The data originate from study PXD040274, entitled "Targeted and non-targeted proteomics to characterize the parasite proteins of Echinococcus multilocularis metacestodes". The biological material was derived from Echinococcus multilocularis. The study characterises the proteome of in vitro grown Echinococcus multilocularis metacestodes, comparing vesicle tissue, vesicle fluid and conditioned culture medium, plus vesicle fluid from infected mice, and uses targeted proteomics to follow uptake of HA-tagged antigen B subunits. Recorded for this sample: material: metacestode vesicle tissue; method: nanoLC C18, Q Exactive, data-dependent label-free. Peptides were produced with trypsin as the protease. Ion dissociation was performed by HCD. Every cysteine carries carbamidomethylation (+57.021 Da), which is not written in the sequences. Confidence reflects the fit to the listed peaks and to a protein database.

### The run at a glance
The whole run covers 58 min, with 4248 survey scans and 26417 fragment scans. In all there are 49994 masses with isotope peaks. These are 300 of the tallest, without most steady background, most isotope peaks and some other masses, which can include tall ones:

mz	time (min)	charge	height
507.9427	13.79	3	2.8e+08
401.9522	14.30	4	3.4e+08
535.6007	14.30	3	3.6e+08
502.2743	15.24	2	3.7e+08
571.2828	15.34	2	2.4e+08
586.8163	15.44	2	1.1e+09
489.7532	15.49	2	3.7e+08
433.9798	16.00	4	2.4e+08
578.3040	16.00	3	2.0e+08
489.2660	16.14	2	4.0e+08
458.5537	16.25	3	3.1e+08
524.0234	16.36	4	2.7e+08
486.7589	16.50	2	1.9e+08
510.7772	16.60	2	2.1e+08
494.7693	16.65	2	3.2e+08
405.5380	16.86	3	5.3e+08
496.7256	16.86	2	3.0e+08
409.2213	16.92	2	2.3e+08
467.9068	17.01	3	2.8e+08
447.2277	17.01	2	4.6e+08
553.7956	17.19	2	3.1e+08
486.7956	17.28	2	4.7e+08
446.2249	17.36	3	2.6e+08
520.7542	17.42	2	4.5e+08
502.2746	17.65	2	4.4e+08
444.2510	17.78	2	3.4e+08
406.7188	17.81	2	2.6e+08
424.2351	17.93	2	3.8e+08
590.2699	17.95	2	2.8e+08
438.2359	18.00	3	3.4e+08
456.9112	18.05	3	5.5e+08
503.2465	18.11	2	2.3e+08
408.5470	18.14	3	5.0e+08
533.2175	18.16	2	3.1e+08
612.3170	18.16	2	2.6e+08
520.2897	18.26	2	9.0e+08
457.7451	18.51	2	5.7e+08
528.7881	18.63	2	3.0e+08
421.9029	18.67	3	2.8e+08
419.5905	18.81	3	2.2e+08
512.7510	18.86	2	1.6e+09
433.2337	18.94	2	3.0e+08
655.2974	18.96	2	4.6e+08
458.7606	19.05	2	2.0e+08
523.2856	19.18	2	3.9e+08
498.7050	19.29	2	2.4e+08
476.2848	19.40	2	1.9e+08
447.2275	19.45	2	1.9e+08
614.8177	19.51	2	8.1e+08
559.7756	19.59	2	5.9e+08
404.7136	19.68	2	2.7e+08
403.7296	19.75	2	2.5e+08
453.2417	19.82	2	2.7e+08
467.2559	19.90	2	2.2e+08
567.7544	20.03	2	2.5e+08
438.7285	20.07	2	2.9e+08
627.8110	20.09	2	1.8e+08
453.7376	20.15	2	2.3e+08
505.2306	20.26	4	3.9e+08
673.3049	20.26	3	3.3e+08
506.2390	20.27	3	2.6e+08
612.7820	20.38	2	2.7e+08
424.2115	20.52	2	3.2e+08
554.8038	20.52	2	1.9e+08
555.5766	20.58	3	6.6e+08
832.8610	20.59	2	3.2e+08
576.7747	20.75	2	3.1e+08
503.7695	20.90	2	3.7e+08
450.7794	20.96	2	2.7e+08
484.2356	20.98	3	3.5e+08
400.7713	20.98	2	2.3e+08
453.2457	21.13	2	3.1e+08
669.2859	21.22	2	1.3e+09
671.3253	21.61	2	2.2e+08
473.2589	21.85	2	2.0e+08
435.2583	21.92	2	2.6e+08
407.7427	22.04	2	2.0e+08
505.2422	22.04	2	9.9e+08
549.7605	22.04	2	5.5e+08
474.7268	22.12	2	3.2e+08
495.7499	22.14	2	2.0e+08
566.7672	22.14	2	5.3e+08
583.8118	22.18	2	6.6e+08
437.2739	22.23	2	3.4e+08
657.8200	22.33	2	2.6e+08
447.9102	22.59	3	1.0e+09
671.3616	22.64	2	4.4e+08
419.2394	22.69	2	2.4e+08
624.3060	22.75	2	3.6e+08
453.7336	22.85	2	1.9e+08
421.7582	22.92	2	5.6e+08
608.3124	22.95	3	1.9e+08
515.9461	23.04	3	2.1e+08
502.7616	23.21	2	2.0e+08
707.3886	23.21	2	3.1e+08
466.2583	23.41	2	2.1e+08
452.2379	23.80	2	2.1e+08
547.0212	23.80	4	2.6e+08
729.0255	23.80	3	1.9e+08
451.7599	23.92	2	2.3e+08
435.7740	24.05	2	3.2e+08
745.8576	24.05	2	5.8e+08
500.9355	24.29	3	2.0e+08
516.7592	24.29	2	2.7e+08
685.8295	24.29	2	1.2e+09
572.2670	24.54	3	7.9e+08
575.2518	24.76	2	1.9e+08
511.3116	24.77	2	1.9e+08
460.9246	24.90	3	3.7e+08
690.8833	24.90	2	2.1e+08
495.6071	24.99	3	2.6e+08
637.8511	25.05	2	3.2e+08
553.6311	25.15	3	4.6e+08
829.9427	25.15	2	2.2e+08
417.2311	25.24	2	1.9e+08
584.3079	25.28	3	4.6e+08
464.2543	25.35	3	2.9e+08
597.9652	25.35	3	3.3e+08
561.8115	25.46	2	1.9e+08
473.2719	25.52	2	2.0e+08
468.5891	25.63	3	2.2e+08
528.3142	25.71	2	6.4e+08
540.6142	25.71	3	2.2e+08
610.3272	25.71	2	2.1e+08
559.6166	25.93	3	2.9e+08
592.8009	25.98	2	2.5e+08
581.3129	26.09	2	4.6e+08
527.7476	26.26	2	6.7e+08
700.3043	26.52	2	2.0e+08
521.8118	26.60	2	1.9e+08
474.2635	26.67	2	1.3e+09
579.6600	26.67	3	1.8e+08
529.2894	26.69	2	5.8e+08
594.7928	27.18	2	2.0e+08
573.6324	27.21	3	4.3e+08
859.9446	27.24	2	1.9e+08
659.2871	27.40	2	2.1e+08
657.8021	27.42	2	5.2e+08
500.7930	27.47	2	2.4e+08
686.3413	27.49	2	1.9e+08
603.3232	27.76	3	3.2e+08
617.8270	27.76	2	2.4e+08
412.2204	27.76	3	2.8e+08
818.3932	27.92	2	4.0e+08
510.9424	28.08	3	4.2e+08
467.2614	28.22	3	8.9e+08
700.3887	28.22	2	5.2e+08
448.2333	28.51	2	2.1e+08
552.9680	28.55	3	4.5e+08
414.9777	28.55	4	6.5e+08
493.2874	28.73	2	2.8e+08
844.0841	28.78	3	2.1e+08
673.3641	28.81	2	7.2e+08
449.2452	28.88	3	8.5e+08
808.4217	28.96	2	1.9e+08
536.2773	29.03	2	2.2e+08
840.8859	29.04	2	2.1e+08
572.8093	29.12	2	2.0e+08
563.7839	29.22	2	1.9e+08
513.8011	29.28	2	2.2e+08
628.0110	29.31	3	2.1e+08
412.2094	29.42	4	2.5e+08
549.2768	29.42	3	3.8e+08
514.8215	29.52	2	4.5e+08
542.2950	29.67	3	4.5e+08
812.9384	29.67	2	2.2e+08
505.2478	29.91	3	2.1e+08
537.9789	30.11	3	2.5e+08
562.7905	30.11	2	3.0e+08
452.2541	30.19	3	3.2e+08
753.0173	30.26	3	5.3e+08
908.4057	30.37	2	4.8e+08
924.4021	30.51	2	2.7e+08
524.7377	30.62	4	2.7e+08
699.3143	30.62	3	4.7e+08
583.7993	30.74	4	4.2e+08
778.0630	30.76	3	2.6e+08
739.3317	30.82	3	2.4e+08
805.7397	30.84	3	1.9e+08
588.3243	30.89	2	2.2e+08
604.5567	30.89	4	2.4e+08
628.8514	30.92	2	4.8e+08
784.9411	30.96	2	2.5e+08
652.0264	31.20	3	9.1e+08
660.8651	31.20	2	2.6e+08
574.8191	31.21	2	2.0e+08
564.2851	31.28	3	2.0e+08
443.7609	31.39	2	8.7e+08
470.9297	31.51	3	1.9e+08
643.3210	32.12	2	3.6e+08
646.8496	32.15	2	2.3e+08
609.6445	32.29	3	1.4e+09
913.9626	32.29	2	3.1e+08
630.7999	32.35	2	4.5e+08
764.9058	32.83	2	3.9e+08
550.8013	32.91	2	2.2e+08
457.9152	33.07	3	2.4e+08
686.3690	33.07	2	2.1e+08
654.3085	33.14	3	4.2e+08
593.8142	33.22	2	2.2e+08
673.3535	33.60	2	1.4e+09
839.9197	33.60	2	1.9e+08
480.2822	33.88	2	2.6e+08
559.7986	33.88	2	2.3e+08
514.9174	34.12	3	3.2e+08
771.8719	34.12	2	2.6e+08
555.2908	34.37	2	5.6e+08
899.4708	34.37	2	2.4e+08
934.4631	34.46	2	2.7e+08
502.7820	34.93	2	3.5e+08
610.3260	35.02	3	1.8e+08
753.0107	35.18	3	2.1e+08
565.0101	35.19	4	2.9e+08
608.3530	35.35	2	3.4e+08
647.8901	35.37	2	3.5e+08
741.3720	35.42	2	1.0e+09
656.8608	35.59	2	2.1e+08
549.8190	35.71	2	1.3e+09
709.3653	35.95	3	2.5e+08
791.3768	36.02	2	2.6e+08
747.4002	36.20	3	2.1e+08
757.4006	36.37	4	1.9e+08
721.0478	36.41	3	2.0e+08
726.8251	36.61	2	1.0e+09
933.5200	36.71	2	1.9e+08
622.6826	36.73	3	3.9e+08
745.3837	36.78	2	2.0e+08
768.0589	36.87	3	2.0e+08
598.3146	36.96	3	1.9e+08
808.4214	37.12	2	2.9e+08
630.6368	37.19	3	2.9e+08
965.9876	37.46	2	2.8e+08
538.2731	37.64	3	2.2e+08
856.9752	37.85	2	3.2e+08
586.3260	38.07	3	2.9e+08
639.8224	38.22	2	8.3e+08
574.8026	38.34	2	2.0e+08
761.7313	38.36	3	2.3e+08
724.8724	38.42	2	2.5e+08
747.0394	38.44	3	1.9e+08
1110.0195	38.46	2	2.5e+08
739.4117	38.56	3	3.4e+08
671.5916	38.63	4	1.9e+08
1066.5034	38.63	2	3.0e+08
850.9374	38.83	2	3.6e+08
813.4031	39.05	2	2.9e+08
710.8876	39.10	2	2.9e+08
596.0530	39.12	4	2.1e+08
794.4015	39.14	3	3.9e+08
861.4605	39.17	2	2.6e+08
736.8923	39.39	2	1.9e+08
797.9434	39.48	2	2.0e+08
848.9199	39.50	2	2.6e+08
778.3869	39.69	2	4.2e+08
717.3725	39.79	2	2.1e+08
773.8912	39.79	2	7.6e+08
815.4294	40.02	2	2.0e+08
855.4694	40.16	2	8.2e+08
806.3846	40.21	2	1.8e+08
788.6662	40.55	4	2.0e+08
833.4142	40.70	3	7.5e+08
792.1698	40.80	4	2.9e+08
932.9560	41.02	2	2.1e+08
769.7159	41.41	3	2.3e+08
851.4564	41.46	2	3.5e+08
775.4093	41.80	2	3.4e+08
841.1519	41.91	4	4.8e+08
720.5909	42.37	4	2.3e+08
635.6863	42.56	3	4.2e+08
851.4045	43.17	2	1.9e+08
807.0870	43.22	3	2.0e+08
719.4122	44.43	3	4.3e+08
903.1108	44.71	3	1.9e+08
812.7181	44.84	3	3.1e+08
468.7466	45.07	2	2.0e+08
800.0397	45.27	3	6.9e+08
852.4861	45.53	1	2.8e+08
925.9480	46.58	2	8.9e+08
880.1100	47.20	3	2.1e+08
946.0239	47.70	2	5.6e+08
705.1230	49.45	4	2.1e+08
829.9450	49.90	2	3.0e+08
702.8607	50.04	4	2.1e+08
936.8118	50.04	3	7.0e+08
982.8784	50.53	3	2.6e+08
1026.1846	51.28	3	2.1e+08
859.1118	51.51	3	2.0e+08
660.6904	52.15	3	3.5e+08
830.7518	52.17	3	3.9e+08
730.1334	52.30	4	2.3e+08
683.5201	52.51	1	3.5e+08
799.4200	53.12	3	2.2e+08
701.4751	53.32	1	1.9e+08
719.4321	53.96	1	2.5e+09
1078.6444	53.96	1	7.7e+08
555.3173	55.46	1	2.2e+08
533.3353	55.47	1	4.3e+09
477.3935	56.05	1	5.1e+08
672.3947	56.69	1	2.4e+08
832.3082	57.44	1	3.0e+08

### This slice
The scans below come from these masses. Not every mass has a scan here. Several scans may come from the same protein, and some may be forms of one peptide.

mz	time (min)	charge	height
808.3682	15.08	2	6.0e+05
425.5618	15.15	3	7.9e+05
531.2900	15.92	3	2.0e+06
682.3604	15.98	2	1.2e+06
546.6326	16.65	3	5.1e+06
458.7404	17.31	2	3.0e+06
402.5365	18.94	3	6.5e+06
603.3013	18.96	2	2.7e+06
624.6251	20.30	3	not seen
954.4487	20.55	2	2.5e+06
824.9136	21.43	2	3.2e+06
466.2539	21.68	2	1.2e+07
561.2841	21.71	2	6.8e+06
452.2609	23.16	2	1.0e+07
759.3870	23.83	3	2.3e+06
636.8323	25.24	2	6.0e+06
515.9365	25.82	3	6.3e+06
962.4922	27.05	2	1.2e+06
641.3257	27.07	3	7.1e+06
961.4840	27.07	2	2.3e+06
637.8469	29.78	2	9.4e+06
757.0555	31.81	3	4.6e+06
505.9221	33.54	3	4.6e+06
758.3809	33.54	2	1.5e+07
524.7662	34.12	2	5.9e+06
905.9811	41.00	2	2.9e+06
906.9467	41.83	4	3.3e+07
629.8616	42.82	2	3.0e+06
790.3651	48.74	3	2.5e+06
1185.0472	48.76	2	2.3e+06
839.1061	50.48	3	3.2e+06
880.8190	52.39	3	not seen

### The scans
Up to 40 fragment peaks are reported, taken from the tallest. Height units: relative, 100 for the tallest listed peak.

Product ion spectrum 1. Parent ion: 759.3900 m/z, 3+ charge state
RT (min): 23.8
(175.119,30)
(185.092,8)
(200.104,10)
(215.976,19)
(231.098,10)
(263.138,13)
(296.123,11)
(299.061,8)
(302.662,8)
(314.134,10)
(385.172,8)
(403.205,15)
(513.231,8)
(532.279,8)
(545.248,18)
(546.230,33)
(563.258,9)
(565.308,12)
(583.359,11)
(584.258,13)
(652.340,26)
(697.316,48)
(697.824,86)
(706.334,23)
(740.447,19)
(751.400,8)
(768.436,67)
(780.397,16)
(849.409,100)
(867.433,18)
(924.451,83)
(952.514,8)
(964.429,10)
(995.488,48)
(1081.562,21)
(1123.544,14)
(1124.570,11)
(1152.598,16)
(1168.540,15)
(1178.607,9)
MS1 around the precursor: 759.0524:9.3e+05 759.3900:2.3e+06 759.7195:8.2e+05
Assigned peaks: y1 = 175.119, y4 = 565.308, y5 = 652.340, y6 = 780.397, y7 = 867.433, y8 = 924.451, y9 = 995.488, y10 = 1123.544, b5 = 583.359, b7 = 768.436, b9 = 952.514, b10 = 1081.562, b11 = 1152.598, y13-NH3^2+ = 697.316, b7-NH3 = 751.400, b10-H2O^2+ = 532.279, internal PS = 185.092, internal AQ = 200.104, internal PSE-H2O = 296.123, internal PSE = 314.134, internal APSE = 385.172, internal PSEAQ = 513.231, y13-NH3^2+ 13C = 697.824
Best hit: VIRVDNAPSEAQAGSQSYQVR selected as M+1, probability 0.99
Source protein: Synaptotagmin (EmuJ_000470900, A0A068Y5C2)

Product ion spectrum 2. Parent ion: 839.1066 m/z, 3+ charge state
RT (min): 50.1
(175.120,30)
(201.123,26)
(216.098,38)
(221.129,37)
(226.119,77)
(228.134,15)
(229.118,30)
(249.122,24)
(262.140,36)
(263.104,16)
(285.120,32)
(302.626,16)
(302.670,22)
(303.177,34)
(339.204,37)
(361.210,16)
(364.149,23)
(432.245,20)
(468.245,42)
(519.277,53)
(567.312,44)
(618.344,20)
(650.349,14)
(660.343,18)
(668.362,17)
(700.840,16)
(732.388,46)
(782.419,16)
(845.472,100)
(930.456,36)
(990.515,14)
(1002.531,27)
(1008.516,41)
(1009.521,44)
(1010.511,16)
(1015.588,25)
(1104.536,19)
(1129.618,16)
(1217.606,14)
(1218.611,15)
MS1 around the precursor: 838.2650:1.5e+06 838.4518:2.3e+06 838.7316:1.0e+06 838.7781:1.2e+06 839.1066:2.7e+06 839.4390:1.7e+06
Assigned peaks: nothing assigned
Best hit: unidentified
Some peaks fit a peptide that may have been co-isolated: GVPQIEVTFDIDANGILNVSAVDK, charge 3, m/z 838.77; its peaks: y2 = 262.140, y3 = 361.210, y4 = 432.245, y5 = 519.277, y6 = 618.344, y7 = 732.388, y8 = 845.472, y11 = 1129.618

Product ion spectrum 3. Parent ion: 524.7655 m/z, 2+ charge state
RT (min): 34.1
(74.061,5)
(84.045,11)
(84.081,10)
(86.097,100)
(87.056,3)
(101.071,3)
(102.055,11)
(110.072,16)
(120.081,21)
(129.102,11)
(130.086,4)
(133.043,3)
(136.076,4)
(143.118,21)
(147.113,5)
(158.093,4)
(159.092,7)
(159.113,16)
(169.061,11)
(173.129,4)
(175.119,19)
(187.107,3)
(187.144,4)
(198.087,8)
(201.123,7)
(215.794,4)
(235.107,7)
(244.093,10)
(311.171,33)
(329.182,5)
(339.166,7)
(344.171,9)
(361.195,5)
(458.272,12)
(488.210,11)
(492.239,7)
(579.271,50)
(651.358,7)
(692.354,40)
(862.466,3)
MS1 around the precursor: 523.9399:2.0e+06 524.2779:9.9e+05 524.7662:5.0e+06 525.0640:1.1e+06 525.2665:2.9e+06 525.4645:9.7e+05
Assigned peaks: y1 = 175.119, y2 = 361.195, y3 = 492.239, y4 = 579.271, y5 = 692.354, y7 = 862.466, b3 = 244.093, y1-NH3 = 158.093, y2-NH3 = 344.171, b2-H2O = 169.061, b4-H2O = 339.166, a1 = 102.055, internal IS-CO = 173.129, internal IS = 201.123, imm E-H2O = 84.045, imm L/I = 86.097, imm W = 159.092
Best hit: EGGIISMWR, probability 0.99
Source protein: Calcium binding mitochondrial carrier protein (EmuJ_001045600, A0A068YDT2)

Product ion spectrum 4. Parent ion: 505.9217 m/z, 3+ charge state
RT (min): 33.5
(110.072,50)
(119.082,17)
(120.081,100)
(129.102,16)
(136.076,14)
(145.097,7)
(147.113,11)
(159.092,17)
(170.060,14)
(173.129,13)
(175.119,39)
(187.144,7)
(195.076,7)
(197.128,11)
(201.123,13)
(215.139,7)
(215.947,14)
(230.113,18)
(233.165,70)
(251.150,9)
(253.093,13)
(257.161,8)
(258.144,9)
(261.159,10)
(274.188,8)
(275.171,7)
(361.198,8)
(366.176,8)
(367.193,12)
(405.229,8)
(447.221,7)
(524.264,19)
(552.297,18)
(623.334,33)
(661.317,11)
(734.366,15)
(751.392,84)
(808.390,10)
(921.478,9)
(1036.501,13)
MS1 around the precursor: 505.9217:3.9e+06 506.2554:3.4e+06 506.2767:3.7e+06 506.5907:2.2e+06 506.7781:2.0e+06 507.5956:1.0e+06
Assigned peaks: y1 = 175.119, y2 = 361.198, y3 = 524.264, y4 = 661.317, y5 = 808.390, y6 = 921.478, y7 = 1036.501, b2 = 230.113, internal LH = 251.150, internal HD = 253.093, internal LHD = 366.176, imm H = 110.072, imm F = 120.081, imm Y = 136.076, imm W = 159.092
Best hit: TQLHDIFHYWR, probability 0.99
Source protein: Calcium binding mitochondrial carrier protein (EmuJ_001045600, A0A068YDT2)
Another precursor seems to contribute: FIQAFMVR, charge 2, m/z 506.28; its peaks: b2 = 261.159, y2 = 274.188, y3 = 405.229, y4 = 552.297, y5 = 623.334, y6 = 751.392

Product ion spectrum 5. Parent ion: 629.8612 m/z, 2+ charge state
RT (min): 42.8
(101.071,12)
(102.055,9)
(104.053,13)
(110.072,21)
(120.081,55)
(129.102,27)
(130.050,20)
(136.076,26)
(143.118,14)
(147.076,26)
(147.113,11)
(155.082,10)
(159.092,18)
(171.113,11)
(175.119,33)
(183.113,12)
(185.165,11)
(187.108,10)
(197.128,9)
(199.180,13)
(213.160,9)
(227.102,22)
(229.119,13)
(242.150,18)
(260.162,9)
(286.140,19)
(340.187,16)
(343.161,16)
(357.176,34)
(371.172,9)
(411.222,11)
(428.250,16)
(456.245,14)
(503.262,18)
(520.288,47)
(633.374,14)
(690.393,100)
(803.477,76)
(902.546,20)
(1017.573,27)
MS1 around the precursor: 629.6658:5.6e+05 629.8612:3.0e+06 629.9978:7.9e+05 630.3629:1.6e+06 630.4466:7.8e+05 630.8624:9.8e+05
Assigned peaks: y1 = 175.119, y4 = 520.288, y5 = 633.374, y6 = 690.393, y7 = 803.477, y8 = 902.546, y9 = 1017.573, b3 = 242.150, b4 = 357.176, b5 = 456.245, y4-NH3 = 503.262, a2 = 101.071, a5 = 428.250, internal GI-CO = 143.118, internal GI = 171.113, internal VL-CO = 185.165, internal VL = 213.160, internal ID = 229.119, internal GID = 286.140, imm F = 120.081
Best hit: AGIDVLGLPFTR, probability 0.99
Source protein: SET and MYND domain containing protein 4 (EmuJ_001076700, A0A068YLH7)

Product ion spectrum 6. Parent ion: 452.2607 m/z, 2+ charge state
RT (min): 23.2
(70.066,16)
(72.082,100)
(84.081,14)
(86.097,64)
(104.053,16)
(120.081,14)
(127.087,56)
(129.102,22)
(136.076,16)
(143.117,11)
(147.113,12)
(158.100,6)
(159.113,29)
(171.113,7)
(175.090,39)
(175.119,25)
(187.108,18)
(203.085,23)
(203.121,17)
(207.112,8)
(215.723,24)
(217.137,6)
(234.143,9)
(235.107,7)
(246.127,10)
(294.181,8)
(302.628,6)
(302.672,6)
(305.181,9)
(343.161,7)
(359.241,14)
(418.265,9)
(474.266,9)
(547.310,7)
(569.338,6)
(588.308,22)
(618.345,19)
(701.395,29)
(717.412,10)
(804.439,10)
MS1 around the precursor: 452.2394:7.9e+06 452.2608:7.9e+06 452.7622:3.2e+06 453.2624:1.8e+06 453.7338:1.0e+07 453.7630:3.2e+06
Assigned peaks: y1 = 147.113, y2 = 234.143, y3 = 305.181, y4 = 418.265, y5 = 547.310, y6 = 618.345, y7 = 717.412, y8 = 804.439, b2 = 187.108, y1-H2O = 129.102, a2 = 159.113, internal VA-CO = 143.117, internal VA = 171.113, imm V = 72.082, imm K-NH3 = 84.081, imm L/I = 86.097
Best hit: VSVAELASK, probability 0.99
Source protein: Calcium binding mitochondrial carrier protein (EmuJ_001045600, A0A068YDT2)
Another precursor seems to contribute: AMLNDIAR, charge 2, m/z 452.24; its peaks: y1 = 175.119, b2 = 203.085, y3 = 359.241, y4 = 474.266, y5 = 588.308, y6 = 701.395

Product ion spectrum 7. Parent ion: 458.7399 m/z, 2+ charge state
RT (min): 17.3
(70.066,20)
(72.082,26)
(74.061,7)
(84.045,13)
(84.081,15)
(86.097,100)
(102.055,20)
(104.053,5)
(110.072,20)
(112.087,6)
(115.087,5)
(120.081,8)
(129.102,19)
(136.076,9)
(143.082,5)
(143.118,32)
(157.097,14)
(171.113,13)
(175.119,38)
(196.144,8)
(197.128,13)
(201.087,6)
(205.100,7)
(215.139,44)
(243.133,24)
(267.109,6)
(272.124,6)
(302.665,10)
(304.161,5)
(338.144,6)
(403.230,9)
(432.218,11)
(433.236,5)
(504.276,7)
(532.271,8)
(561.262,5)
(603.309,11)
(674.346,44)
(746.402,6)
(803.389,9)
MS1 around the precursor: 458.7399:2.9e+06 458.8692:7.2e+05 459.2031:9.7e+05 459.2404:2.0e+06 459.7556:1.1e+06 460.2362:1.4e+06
Assigned peaks: y1 = 175.119, y2 = 304.161, y3 = 403.230, y4 = 532.271, y5 = 603.309, y6 = 674.346, y7 = 803.389, b2 = 243.133, a2 = 215.139, internal AA-CO = 115.087, internal AA = 143.082, internal EA = 201.087, internal EAA = 272.124, imm V = 72.082, imm E-H2O = 84.045, imm L/I = 86.097, imm E = 102.055, imm R-NH3 = 112.087
Best hit: LEAAEVER, probability 0.99
Source protein: Ribosome binding protein 1 (EmuJ_000900100, A0A068Y987)

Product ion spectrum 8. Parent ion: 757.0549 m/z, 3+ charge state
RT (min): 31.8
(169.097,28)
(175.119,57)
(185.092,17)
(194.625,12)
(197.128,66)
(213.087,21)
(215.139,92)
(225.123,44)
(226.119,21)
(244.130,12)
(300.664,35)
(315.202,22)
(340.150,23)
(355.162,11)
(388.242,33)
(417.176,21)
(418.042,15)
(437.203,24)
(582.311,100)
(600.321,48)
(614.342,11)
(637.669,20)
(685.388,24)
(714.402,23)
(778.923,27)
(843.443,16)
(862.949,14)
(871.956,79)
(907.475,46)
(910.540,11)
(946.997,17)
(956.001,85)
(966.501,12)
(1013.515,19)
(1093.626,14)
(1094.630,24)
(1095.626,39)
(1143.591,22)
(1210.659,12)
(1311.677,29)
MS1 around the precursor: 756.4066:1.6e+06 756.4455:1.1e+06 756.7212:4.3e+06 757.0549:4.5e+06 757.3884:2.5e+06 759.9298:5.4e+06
Assigned peaks: nothing assigned
Best hit: unassigned

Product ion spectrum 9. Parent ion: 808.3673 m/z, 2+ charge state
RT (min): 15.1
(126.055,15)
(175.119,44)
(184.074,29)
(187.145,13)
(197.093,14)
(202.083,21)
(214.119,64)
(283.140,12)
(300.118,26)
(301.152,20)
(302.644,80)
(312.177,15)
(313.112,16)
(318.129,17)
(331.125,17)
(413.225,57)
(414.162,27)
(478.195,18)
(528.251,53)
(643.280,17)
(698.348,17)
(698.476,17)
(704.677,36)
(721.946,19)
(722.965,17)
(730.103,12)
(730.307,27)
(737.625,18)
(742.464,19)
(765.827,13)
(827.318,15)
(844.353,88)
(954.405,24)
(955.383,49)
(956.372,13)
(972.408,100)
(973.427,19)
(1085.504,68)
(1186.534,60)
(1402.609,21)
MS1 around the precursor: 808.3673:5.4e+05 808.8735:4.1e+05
Assigned peaks: y1 = 175.119, y2 = 312.177, y3 = 413.225, y4 = 528.251, y5 = 643.280, y6 = 730.307, y7 = 844.353, y8 = 972.408, y9 = 1085.504, y10 = 1186.534, y12 = 1402.609, b2 = 214.119, b3 = 301.152, y7-NH3 = 827.318, y7-NH3^2+ = 414.162, y8-H2O = 954.405, y8-NH3 = 955.383, y8-NH3^2+ = 478.195, b2-NH3 = 197.093, b3-H2O = 283.140, internal NS = 202.083, internal SET-H2O = 300.118, internal NSE-H2O = 313.112, internal SET = 318.129, internal NSE = 331.125
Best hit: VNSETIQNSDDTHR, probability 0.99
Source protein: Ribosome binding protein 1 (EmuJ_000900100, A0A068Y987)

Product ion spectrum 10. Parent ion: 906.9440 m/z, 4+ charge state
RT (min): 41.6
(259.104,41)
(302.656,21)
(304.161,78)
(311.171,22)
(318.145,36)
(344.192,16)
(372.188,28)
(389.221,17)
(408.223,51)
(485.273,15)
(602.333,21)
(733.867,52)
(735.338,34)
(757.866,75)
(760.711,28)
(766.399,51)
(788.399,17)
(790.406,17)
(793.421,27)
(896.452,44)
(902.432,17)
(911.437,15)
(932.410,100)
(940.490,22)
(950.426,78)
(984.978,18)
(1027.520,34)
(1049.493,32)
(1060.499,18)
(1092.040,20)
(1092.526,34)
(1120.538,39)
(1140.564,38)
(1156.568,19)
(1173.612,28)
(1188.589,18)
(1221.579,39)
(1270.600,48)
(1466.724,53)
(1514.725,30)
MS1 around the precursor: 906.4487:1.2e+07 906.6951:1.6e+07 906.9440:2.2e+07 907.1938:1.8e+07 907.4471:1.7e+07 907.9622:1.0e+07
Assigned peaks: nothing assigned
Best hit: no reliable match
Some peaks fit a peptide that may have been co-isolated: AYLPVNESFGFTAELR, charge 2, m/z 907.46; its peaks: y7 = 793.421, y8 = 940.490, y9 = 1027.520, y10 = 1156.568, y11 = 1270.600, y13 = 1466.724

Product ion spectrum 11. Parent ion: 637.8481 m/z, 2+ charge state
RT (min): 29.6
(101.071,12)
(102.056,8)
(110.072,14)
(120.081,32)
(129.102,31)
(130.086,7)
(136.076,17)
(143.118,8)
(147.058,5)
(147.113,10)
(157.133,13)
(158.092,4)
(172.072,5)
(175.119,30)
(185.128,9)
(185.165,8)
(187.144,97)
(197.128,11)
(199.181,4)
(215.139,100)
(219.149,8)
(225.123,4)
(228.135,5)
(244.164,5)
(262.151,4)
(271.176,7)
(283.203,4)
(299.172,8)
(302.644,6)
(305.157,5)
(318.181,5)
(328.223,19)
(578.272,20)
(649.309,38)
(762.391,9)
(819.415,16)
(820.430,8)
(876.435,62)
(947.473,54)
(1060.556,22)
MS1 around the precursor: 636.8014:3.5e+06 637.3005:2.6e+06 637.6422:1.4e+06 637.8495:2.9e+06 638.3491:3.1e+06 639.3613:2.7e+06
Assigned peaks: y1 = 175.119, y2 = 262.151, y5 = 578.272, y6 = 649.309, y7 = 762.391, y8 = 819.415, y9 = 876.435, y10 = 947.473, y11 = 1060.556, b2 = 215.139, b3 = 328.223, y1-NH3 = 158.092, b2-H2O = 197.128, a2 = 187.144, internal LA-CO = 157.133, internal LA = 185.128, internal GGI = 228.135, internal LAGG = 299.172
Best hit: TLLAGGIAGCVSR, probability 0.99
Source protein: Calcium binding mitochondrial carrier protein (EmuJ_001045600, A0A068YDT2)

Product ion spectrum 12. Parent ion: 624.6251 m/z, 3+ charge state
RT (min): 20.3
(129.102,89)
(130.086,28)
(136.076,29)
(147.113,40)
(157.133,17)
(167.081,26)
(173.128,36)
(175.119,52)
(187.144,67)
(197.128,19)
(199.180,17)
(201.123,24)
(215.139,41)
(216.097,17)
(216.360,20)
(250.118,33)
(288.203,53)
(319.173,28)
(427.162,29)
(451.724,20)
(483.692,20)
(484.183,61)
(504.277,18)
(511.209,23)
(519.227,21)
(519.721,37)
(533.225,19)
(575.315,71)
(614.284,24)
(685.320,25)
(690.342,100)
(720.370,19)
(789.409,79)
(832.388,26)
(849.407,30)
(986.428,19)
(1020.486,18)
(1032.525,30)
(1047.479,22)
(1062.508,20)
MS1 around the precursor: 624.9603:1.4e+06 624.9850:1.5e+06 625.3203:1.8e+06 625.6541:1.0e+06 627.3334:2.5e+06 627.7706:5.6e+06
Assigned peaks: y1 = 175.119, y2 = 288.203, y4 = 504.277, y5 = 575.315, y6 = 690.342, y7 = 789.409, y12^2+ = 685.320, b7-NH3^2+ = 427.162, b8-H2O^2+ = 483.692, b8-NH3^2+ = 484.183, b9-H2O^2+ = 533.225
Best hit: QMDKN[Deamidated]HDNVVDASEIR, probability 0.50 / QMDKNHDN[Deamidated]VVDASEIR, probability 0.35
Source protein: Calcium binding mitochondrial carrier protein (EmuJ_001045600, A0A068YDT2)

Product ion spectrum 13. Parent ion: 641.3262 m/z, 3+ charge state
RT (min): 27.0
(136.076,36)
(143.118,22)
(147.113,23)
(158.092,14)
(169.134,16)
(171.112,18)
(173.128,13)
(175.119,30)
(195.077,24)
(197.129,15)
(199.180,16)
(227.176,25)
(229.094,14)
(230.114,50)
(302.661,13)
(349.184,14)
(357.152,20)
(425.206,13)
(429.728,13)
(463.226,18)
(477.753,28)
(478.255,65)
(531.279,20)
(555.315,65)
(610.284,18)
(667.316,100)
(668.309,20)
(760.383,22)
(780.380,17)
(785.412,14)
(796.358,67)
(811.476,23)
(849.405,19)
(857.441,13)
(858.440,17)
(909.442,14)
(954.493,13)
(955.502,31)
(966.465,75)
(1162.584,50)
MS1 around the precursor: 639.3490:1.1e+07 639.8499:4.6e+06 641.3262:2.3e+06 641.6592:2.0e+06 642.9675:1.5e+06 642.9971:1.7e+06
Assigned peaks: y1 = 175.119, y3 = 349.184, y4 = 463.226, y6 = 667.316, y7 = 796.358, y8 = 909.442, y9 = 966.465, y11 = 1162.584, b2 = 230.114, b7 = 760.383, b8 = 857.441, y1-NH3 = 158.092, internal GL-CO = 143.118, internal PV-CO = 169.134, internal GL = 171.112, internal PV = 197.129
Best hit: TQSTVKDPVGLEGFNSSR, probability 0.99
Source protein: O-acyltransferase (A0A068Y9Z4)

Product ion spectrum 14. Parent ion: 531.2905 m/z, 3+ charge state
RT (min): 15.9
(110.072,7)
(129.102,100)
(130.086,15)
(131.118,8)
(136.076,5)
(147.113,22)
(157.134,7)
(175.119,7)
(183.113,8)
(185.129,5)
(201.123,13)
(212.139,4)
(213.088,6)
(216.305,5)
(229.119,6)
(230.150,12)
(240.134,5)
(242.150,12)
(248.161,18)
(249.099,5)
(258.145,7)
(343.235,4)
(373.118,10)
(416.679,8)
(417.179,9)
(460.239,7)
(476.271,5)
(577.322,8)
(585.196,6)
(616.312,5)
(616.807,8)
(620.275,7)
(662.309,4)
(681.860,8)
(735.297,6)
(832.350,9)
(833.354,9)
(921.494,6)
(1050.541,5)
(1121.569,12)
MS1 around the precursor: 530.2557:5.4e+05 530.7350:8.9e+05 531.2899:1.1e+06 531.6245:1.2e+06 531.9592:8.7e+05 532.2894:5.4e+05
Assigned peaks: y1 = 147.113, y4 = 476.271, y5 = 577.322, y8 = 921.494, y9 = 1050.541, y10 = 1121.569, y12^2+ = 681.860, b2 = 230.150, b3 = 343.235, y1-H2O = 129.102, y1-NH3 = 130.086, y2-H2O = 258.145, y11-H2O^2+ = 616.312, y11-NH3^2+ = 616.807, b2-H2O = 212.139
Best hit: TKLQAESEKTSLEK, probability 0.99
Source protein: Calcium binding mitochondrial carrier protein (EmuJ_001045600, A0A068YDT2)
Another precursor seems to contribute: LDPDCPDTK, charge 2, m/z 530.73; its peaks: b2 = 229.119, y2 = 248.161, y4 = 460.239, y5 = 620.275, y6 = 735.297, y7 = 832.350

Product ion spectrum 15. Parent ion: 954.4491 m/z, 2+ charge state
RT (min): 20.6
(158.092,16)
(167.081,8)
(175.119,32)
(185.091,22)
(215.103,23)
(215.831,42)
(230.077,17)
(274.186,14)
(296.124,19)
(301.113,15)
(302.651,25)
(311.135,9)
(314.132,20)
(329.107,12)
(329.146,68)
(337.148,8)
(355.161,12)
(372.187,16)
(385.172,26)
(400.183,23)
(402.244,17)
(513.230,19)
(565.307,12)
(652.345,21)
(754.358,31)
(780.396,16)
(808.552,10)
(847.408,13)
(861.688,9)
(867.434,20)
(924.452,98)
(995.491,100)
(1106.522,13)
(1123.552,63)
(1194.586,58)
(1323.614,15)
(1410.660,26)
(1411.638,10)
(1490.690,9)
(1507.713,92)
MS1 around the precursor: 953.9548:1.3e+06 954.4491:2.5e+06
Assigned peaks: y1 = 175.119, y2 = 274.186, y3 = 402.244, y4 = 565.307, y5 = 652.345, y6 = 780.396, y7 = 867.434, y8 = 924.452, y9 = 995.491, y10 = 1123.552, y11 = 1194.586, y12 = 1323.614, y13 = 1410.660, y14 = 1507.713, y14^2+ = 754.358, b2 = 215.103, b3 = 329.146, b4 = 400.183, y1-NH3 = 158.092, y10-NH3 = 1106.522, y14-NH3 = 1490.690, b3-H2O = 311.135, a4 = 372.187, internal PS-H2O = 167.081, internal PS = 185.091, internal DN = 230.077, internal DNA = 301.113, internal APSE = 385.172, internal PSEAQ = 513.230
Best hit: VDNAPSEAQAGSQSYQVR selected as M+1, probability 0.99
Source protein: Synaptotagmin (EmuJ_000470900, A0A068Y5C2)

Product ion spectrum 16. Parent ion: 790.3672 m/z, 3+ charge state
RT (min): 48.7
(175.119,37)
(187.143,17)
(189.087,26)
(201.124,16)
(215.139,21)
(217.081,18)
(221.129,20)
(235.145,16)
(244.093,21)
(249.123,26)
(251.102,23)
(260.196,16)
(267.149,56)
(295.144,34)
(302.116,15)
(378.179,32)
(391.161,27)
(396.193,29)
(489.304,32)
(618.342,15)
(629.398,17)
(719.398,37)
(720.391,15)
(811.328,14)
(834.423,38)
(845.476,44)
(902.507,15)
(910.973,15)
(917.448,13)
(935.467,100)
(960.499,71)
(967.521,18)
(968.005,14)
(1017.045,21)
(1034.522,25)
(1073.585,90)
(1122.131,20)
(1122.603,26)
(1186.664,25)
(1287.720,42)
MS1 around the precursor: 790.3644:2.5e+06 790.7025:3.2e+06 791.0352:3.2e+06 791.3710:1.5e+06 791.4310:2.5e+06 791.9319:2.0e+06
Assigned peaks: y2 = 260.196, y4 = 489.304, y5 = 618.342, y6 = 719.398, y7 = 834.423, y8 = 935.467, y9 = 1034.522, b2 = 189.087, b7 = 811.328, y8-H2O = 917.448, b3-H2O = 302.116, internal FNE = 391.161
Best hit: STMTFNEFVDYVTDTETQLK, probability 0.90
Source protein: Calcium binding mitochondrial carrier protein (EmuJ_001045600, A0A068YDT2)

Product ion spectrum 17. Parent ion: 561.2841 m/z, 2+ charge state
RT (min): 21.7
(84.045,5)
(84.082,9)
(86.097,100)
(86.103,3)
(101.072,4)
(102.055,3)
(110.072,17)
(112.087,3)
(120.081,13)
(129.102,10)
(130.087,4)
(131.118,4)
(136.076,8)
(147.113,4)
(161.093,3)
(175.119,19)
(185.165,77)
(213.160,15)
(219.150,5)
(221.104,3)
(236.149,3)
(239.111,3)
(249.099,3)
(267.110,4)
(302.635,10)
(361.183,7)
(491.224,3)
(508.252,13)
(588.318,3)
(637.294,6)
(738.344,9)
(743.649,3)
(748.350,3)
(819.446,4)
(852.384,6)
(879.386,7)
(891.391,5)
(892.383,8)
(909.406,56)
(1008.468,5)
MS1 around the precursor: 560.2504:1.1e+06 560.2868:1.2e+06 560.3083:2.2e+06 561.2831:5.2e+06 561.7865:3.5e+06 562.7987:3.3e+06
Assigned peaks: y1 = 175.119, y3 = 361.183, y4 = 508.252, y5 = 637.294, y6 = 738.344, y7 = 852.384, y8 = 909.406, y9 = 1008.468, b2 = 213.160, y4-NH3 = 491.224, y8-H2O = 891.391, y8-NH3 = 892.383, a2 = 185.165, imm E-H2O = 84.045, imm L/I = 86.097, imm E = 102.055, imm R-NH3 = 112.087, imm F = 120.081
Best hit: LVGNTEFGER, probability 0.99
Source protein: Synaptotagmin (EmuJ_000470900, A0A068Y5C2)

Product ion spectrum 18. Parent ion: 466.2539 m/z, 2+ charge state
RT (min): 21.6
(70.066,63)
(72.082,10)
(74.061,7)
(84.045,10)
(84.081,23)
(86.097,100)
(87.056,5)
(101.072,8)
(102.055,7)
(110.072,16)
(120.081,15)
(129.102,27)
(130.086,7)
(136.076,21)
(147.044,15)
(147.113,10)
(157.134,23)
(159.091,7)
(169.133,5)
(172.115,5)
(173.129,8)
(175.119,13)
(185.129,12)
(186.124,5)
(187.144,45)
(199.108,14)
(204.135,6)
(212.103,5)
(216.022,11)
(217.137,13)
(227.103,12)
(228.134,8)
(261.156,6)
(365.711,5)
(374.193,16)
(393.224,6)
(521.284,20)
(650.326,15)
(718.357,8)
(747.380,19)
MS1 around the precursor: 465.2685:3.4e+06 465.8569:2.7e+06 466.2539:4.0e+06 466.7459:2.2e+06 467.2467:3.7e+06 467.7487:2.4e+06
Assigned peaks: y1 = 175.119, y3 = 393.224, y4 = 521.284, y5 = 650.326, y6 = 747.380, y6^2+ = 374.193, b2 = 185.129, a2 = 157.134, internal PE-CO = 199.108, internal PE = 227.103, imm P = 70.066, imm E-H2O = 84.045, imm L/I = 86.097, imm Q = 101.072, imm E = 102.055, imm F = 120.081
Best hit: IAPEQAFR, probability 0.99
Source protein: Calcium binding mitochondrial carrier protein (EmuJ_001045600, A0A068YDT2)

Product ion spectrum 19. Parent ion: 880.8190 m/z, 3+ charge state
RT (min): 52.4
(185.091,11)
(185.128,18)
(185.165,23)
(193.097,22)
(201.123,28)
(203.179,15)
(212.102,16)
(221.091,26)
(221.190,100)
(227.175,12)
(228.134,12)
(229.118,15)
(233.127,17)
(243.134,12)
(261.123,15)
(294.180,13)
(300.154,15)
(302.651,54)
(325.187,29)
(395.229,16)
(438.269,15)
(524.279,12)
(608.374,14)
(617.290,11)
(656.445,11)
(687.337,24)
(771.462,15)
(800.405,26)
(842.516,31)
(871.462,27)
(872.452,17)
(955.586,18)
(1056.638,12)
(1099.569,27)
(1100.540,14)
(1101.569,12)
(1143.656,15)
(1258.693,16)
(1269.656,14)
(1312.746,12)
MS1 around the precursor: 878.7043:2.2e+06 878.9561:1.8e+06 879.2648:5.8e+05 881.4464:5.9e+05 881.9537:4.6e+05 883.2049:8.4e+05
Assigned peaks: y2 = 294.180, y3 = 395.229, y4 = 524.279, y5 = 687.337, y6 = 800.405, y7 = 871.462, y9 = 1099.569, y11 = 1269.656, b2 = 221.091, a2 = 193.097, internal DLA = 300.154, internal PNL = 325.187, internal PNLI = 438.269, internal PNLIGI = 608.374, internal PYAGID = 617.290
Best hit: GYVPNLIGILPYAGIDLALYETFK, probability 0.90
Source protein: Calcium binding mitochondrial carrier protein (EmuJ_001045600, A0A068YDT2)

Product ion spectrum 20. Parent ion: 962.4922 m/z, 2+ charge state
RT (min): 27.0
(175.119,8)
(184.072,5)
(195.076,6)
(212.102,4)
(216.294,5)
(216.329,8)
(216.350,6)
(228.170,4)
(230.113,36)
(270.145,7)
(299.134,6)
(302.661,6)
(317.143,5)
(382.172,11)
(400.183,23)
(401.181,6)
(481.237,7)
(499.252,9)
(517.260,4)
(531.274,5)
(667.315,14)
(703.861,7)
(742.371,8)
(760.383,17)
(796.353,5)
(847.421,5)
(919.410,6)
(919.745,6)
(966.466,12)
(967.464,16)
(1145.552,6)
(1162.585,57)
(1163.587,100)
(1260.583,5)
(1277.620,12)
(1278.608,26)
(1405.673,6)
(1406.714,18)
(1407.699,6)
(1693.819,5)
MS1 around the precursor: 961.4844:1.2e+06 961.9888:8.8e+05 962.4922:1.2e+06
Assigned peaks: y1 = 175.119, y6 = 667.315, y7 = 796.353, y9 = 966.466, y11 = 1162.585, y12 = 1277.620, b2 = 230.113, b3 = 317.143, b5 = 517.260, b7 = 760.383, y11-NH3 = 1145.552, y12-NH3 = 1260.583, b2-H2O = 212.102, b3-H2O = 299.134, b4-H2O = 400.183, b5-H2O = 499.252, b7-H2O = 742.371, internal VK = 228.170, y9 13C = 967.464, y11 13C = 1163.587
Best hit: TQSTVKDPVGLEGFNSSR selected as M+2, probability 0.99
Source protein: O-acyltransferase (A0A068Y9Z4)

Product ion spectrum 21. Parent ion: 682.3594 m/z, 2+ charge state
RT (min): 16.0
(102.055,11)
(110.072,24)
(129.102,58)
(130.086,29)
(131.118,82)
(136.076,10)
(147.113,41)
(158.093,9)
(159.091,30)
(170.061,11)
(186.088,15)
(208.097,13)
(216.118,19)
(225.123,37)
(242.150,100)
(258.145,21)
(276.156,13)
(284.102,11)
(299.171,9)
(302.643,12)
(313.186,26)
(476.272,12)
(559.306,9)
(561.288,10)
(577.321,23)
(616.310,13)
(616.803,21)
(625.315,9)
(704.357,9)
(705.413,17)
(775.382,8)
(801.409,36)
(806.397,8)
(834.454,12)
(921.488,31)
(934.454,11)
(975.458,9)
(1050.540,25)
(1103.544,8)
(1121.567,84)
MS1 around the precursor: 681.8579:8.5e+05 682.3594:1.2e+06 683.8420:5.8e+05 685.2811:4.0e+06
Assigned peaks: y1 = 147.113, y2 = 276.156, y4 = 476.272, y5 = 577.321, y6 = 705.413, y7 = 834.454, y8 = 921.488, y9 = 1050.540, y10 = 1121.567, y10^2+ = 561.288, y11^2+ = 625.315, b2 = 242.150, b3 = 313.186, y1-H2O = 129.102, y1-NH3 = 130.086, y2-H2O = 258.145, y5-H2O = 559.306, y11-H2O^2+ = 616.310, y11-NH3^2+ = 616.803, b2-NH3 = 225.123, imm E = 102.055
Best hit: LQAESEKTSLEK selected as M+1, probability 0.99
Source protein: Calcium binding mitochondrial carrier protein (EmuJ_001045600, A0A068YDT2)

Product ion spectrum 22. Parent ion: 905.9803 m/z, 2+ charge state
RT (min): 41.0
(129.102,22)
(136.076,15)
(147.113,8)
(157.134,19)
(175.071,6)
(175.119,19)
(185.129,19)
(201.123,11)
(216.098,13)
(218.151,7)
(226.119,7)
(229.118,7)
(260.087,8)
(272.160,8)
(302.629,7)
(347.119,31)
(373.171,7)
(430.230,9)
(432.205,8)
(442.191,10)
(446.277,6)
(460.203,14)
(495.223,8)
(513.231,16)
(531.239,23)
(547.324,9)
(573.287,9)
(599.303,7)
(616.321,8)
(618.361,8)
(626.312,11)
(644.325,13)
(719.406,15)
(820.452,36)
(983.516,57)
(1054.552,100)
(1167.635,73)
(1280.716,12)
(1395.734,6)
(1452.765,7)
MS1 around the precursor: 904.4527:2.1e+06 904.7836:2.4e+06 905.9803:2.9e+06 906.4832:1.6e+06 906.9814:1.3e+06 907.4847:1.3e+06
Assigned peaks: y1 = 175.119, y4 = 446.277, y5 = 547.324, y6 = 618.361, y7 = 719.406, y8 = 820.452, y9 = 983.516, y10 = 1054.552, y11 = 1167.635, y12 = 1280.716, y13 = 1395.734, y14 = 1452.765, b2 = 185.129, b3 = 272.160, b6 = 531.239, b7 = 644.325, b6-H2O = 513.231, b7-H2O = 626.312, a2 = 157.134, internal SS = 175.071, internal LS = 201.123, internal DI = 229.118, internal SGD = 260.087, internal SSGD = 347.119, internal SGDI = 373.171, imm Y = 136.076
Best hit: ALSSGDIIAYTTATALSR, probability 0.99
Source protein: O-acyltransferase (A0A068Y9Z4)

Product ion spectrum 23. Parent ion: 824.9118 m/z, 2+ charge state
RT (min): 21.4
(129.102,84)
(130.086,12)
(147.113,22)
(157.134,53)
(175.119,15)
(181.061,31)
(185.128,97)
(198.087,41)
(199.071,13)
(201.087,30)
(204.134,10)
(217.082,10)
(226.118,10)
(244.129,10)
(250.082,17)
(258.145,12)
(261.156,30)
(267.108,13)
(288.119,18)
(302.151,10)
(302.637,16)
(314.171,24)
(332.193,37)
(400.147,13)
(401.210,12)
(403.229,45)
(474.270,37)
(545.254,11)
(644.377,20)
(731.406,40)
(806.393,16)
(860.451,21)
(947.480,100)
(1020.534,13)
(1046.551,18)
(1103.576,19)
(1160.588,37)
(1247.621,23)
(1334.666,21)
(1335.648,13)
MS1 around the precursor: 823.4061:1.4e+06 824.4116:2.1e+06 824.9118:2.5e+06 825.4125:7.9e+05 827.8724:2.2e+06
Assigned peaks: y1 = 147.113, y2 = 261.156, y3 = 332.193, y4 = 403.229, y5 = 474.270, y7 = 644.377, y8 = 731.406, y9 = 860.451, y10 = 947.480, y11 = 1046.551, y12 = 1103.576, y13 = 1160.588, y14 = 1247.621, y15 = 1334.666, b2 = 185.128, b3 = 314.171, b4 = 401.210, b6 = 545.254, y1-H2O = 129.102, y1-NH3 = 130.086, y2-NH3 = 244.129, a2 = 157.134, internal ES-H2O = 199.071, internal AE = 201.087, internal ES = 217.082, internal SGL = 258.145, internal AES = 288.119
Best hit: IAESSGGVSESGLAAANK selected as M+1, probability 0.99
Source protein: Ribosome binding protein 1 (EmuJ_000900100, A0A068Y987)

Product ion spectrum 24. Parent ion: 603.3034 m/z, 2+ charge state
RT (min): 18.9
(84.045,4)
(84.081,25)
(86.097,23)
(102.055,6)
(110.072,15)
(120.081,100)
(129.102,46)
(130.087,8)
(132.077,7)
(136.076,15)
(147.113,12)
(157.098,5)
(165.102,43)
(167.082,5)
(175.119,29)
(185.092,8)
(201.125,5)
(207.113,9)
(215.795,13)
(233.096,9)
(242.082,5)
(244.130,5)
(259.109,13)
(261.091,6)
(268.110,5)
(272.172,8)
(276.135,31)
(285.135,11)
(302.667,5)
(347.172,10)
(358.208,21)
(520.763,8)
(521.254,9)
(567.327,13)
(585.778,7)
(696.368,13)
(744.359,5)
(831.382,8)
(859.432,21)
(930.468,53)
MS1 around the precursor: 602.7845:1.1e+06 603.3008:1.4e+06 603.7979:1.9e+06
Assigned peaks: y1 = 175.119, y4 = 567.327, y5 = 696.368, y6 = 859.432, y7 = 930.468, b2 = 276.135, b3 = 347.172, y8-H2O^2+ = 520.763, y8-NH3^2+ = 521.254, b2-NH3 = 259.109, imm E-H2O = 84.045, imm K-NH3 = 84.081, imm E = 102.055, imm F = 120.081, imm Y = 136.076
Best hit: FQAYETYKR, probability 0.99
Source protein: Calcium binding mitochondrial carrier protein (EmuJ_001045600, A0A068YDT2)

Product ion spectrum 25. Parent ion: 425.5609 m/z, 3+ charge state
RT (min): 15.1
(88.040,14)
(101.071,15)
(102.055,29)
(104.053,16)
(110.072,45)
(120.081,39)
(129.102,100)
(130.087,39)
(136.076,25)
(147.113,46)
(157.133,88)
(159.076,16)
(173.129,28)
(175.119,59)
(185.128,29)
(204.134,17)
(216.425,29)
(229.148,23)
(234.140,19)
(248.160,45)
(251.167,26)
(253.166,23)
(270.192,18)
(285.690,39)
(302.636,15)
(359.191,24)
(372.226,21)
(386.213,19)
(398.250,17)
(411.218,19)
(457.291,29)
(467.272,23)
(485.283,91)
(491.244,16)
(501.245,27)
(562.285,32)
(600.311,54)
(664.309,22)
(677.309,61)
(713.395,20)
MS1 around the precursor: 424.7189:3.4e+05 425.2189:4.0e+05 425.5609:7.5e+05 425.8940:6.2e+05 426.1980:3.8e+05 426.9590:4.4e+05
Assigned peaks: y1 = 147.113, y2 = 248.160, y4 = 491.244, y5 = 562.285, y6 = 677.309, b2 = 270.192, b3 = 398.250, b4 = 485.283, b6 = 713.395, y1-H2O = 129.102, y1-NH3 = 130.087, y3-H2O = 359.191, b2-NH3 = 253.166, b4-H2O = 467.272, b4-H2O^2+ = 234.140, imm D = 88.040, imm Q = 101.071, imm E = 102.055
Best hit: LRQSLDANETK, probability 0.99
Source protein: Ribosome binding protein 1 (EmuJ_000900100, A0A068Y987)

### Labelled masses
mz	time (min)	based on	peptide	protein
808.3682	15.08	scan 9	VNSETIQNSDDTHR	Ribosome binding protein 1 (A0A068Y987)
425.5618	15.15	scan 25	LRQSLDANETK	Ribosome binding protein 1 (A0A068Y987)
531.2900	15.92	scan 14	TKLQAESEKTSLEK	Calcium binding mitochondrial carrier protein (A0A068YDT2)
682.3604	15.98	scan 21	LQAESEKTSLEK selected as M+1	Calcium binding mitochondrial carrier protein (A0A068YDT2)
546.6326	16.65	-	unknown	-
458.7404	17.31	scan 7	LEAAEVER	Ribosome binding protein 1 (A0A068Y987)
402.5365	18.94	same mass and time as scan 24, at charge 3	FQAYETYKR	Calcium binding mitochondrial carrier protein (A0A068YDT2)
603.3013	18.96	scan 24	FQAYETYKR	Calcium binding mitochondrial carrier protein (A0A068YDT2)
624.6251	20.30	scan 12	QMDKN[Deamidated]HDNVVDASEIR (site uncertain)	Calcium binding mitochondrial carrier protein (A0A068YDT2)
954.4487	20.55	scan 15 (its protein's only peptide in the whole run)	VDNAPSEAQAGSQSYQVR selected as M+1	Synaptotagmin (A0A068Y5C2) (rests on one peptide)
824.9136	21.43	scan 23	IAESSGGVSESGLAAANK selected as M+1	Ribosome binding protein 1 (A0A068Y987)
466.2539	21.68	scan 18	IAPEQAFR	Calcium binding mitochondrial carrier protein (A0A068YDT2)
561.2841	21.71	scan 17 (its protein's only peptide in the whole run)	LVGNTEFGER	Synaptotagmin (A0A068Y5C2) (rests on one peptide)
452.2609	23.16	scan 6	VSVAELASK	Calcium binding mitochondrial carrier protein (A0A068YDT2)
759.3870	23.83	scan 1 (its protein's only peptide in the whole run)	VIRVDNAPSEAQAGSQSYQVR selected as M+1	Synaptotagmin (A0A068Y5C2) (rests on one peptide)
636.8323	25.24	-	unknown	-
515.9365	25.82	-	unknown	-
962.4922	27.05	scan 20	TQSTVKDPVGLEGFNSSR selected as M+2	O-acyltransferase (A0A068Y9Z4)
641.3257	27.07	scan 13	TQSTVKDPVGLEGFNSSR	O-acyltransferase (A0A068Y9Z4)
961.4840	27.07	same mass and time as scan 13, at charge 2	TQSTVKDPVGLEGFNSSR	O-acyltransferase (A0A068Y9Z4)
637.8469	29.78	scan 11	TLLAGGIAGCVSR	Calcium binding mitochondrial carrier protein (A0A068YDT2)
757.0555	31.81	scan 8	unknown	-
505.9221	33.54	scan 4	TQLHDIFHYWR	Calcium binding mitochondrial carrier protein (A0A068YDT2)
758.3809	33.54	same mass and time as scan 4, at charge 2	TQLHDIFHYWR	Calcium binding mitochondrial carrier protein (A0A068YDT2)
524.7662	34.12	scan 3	EGGIISMWR	Calcium binding mitochondrial carrier protein (A0A068YDT2)
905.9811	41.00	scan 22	ALSSGDIIAYTTATALSR	O-acyltransferase (A0A068Y9Z4)
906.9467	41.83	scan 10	unknown	-
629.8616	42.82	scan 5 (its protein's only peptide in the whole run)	AGIDVLGLPFTR	SET and MYND domain containing protein 4 (A0A068YLH7) (rests on one peptide)
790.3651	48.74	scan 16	STMTFNEFVDYVTDTETQLK	Calcium binding mitochondrial carrier protein (A0A068YDT2)
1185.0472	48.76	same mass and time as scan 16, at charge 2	STMTFNEFVDYVTDTETQLK	Calcium binding mitochondrial carrier protein (A0A068YDT2)
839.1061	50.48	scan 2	unknown	-
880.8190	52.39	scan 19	GYVPNLIGILPYAGIDLALYETFK	Calcium binding mitochondrial carrier protein (A0A068YDT2)

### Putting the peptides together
- Scans 1, 15 and 17: 3 peptides of Synaptotagmin (EmuJ_000470900, A0A068Y5C2). These scans cover residues 211-231 and 446-455 of its 526 residues.
- Scans 3, 4, 6, 11, 12, 14, 16, 18, 19, 21 and 24: 11 peptides of Calcium binding mitochondrial carrier protein (EmuJ_001045600, A0A068YDT2). These scans cover residues 30-38, 62-81, 86-101, 146-156, 186-198, 233-241, 250-266, 338-361 and 411-424 of its 469 residues.
- Scans 7, 9, 23 and 25: 4 peptides of Ribosome binding protein 1 (EmuJ_000900100, A0A068Y987). These scans cover residues 85-95, 179-196, 347-354 and 666-679 of its 866 residues.
- Scans 13, 20 and 22: 2 peptides of O-acyltransferase (A0A068Y9Z4). These scans cover residues 8-25 and 224-241 of its 518 residues.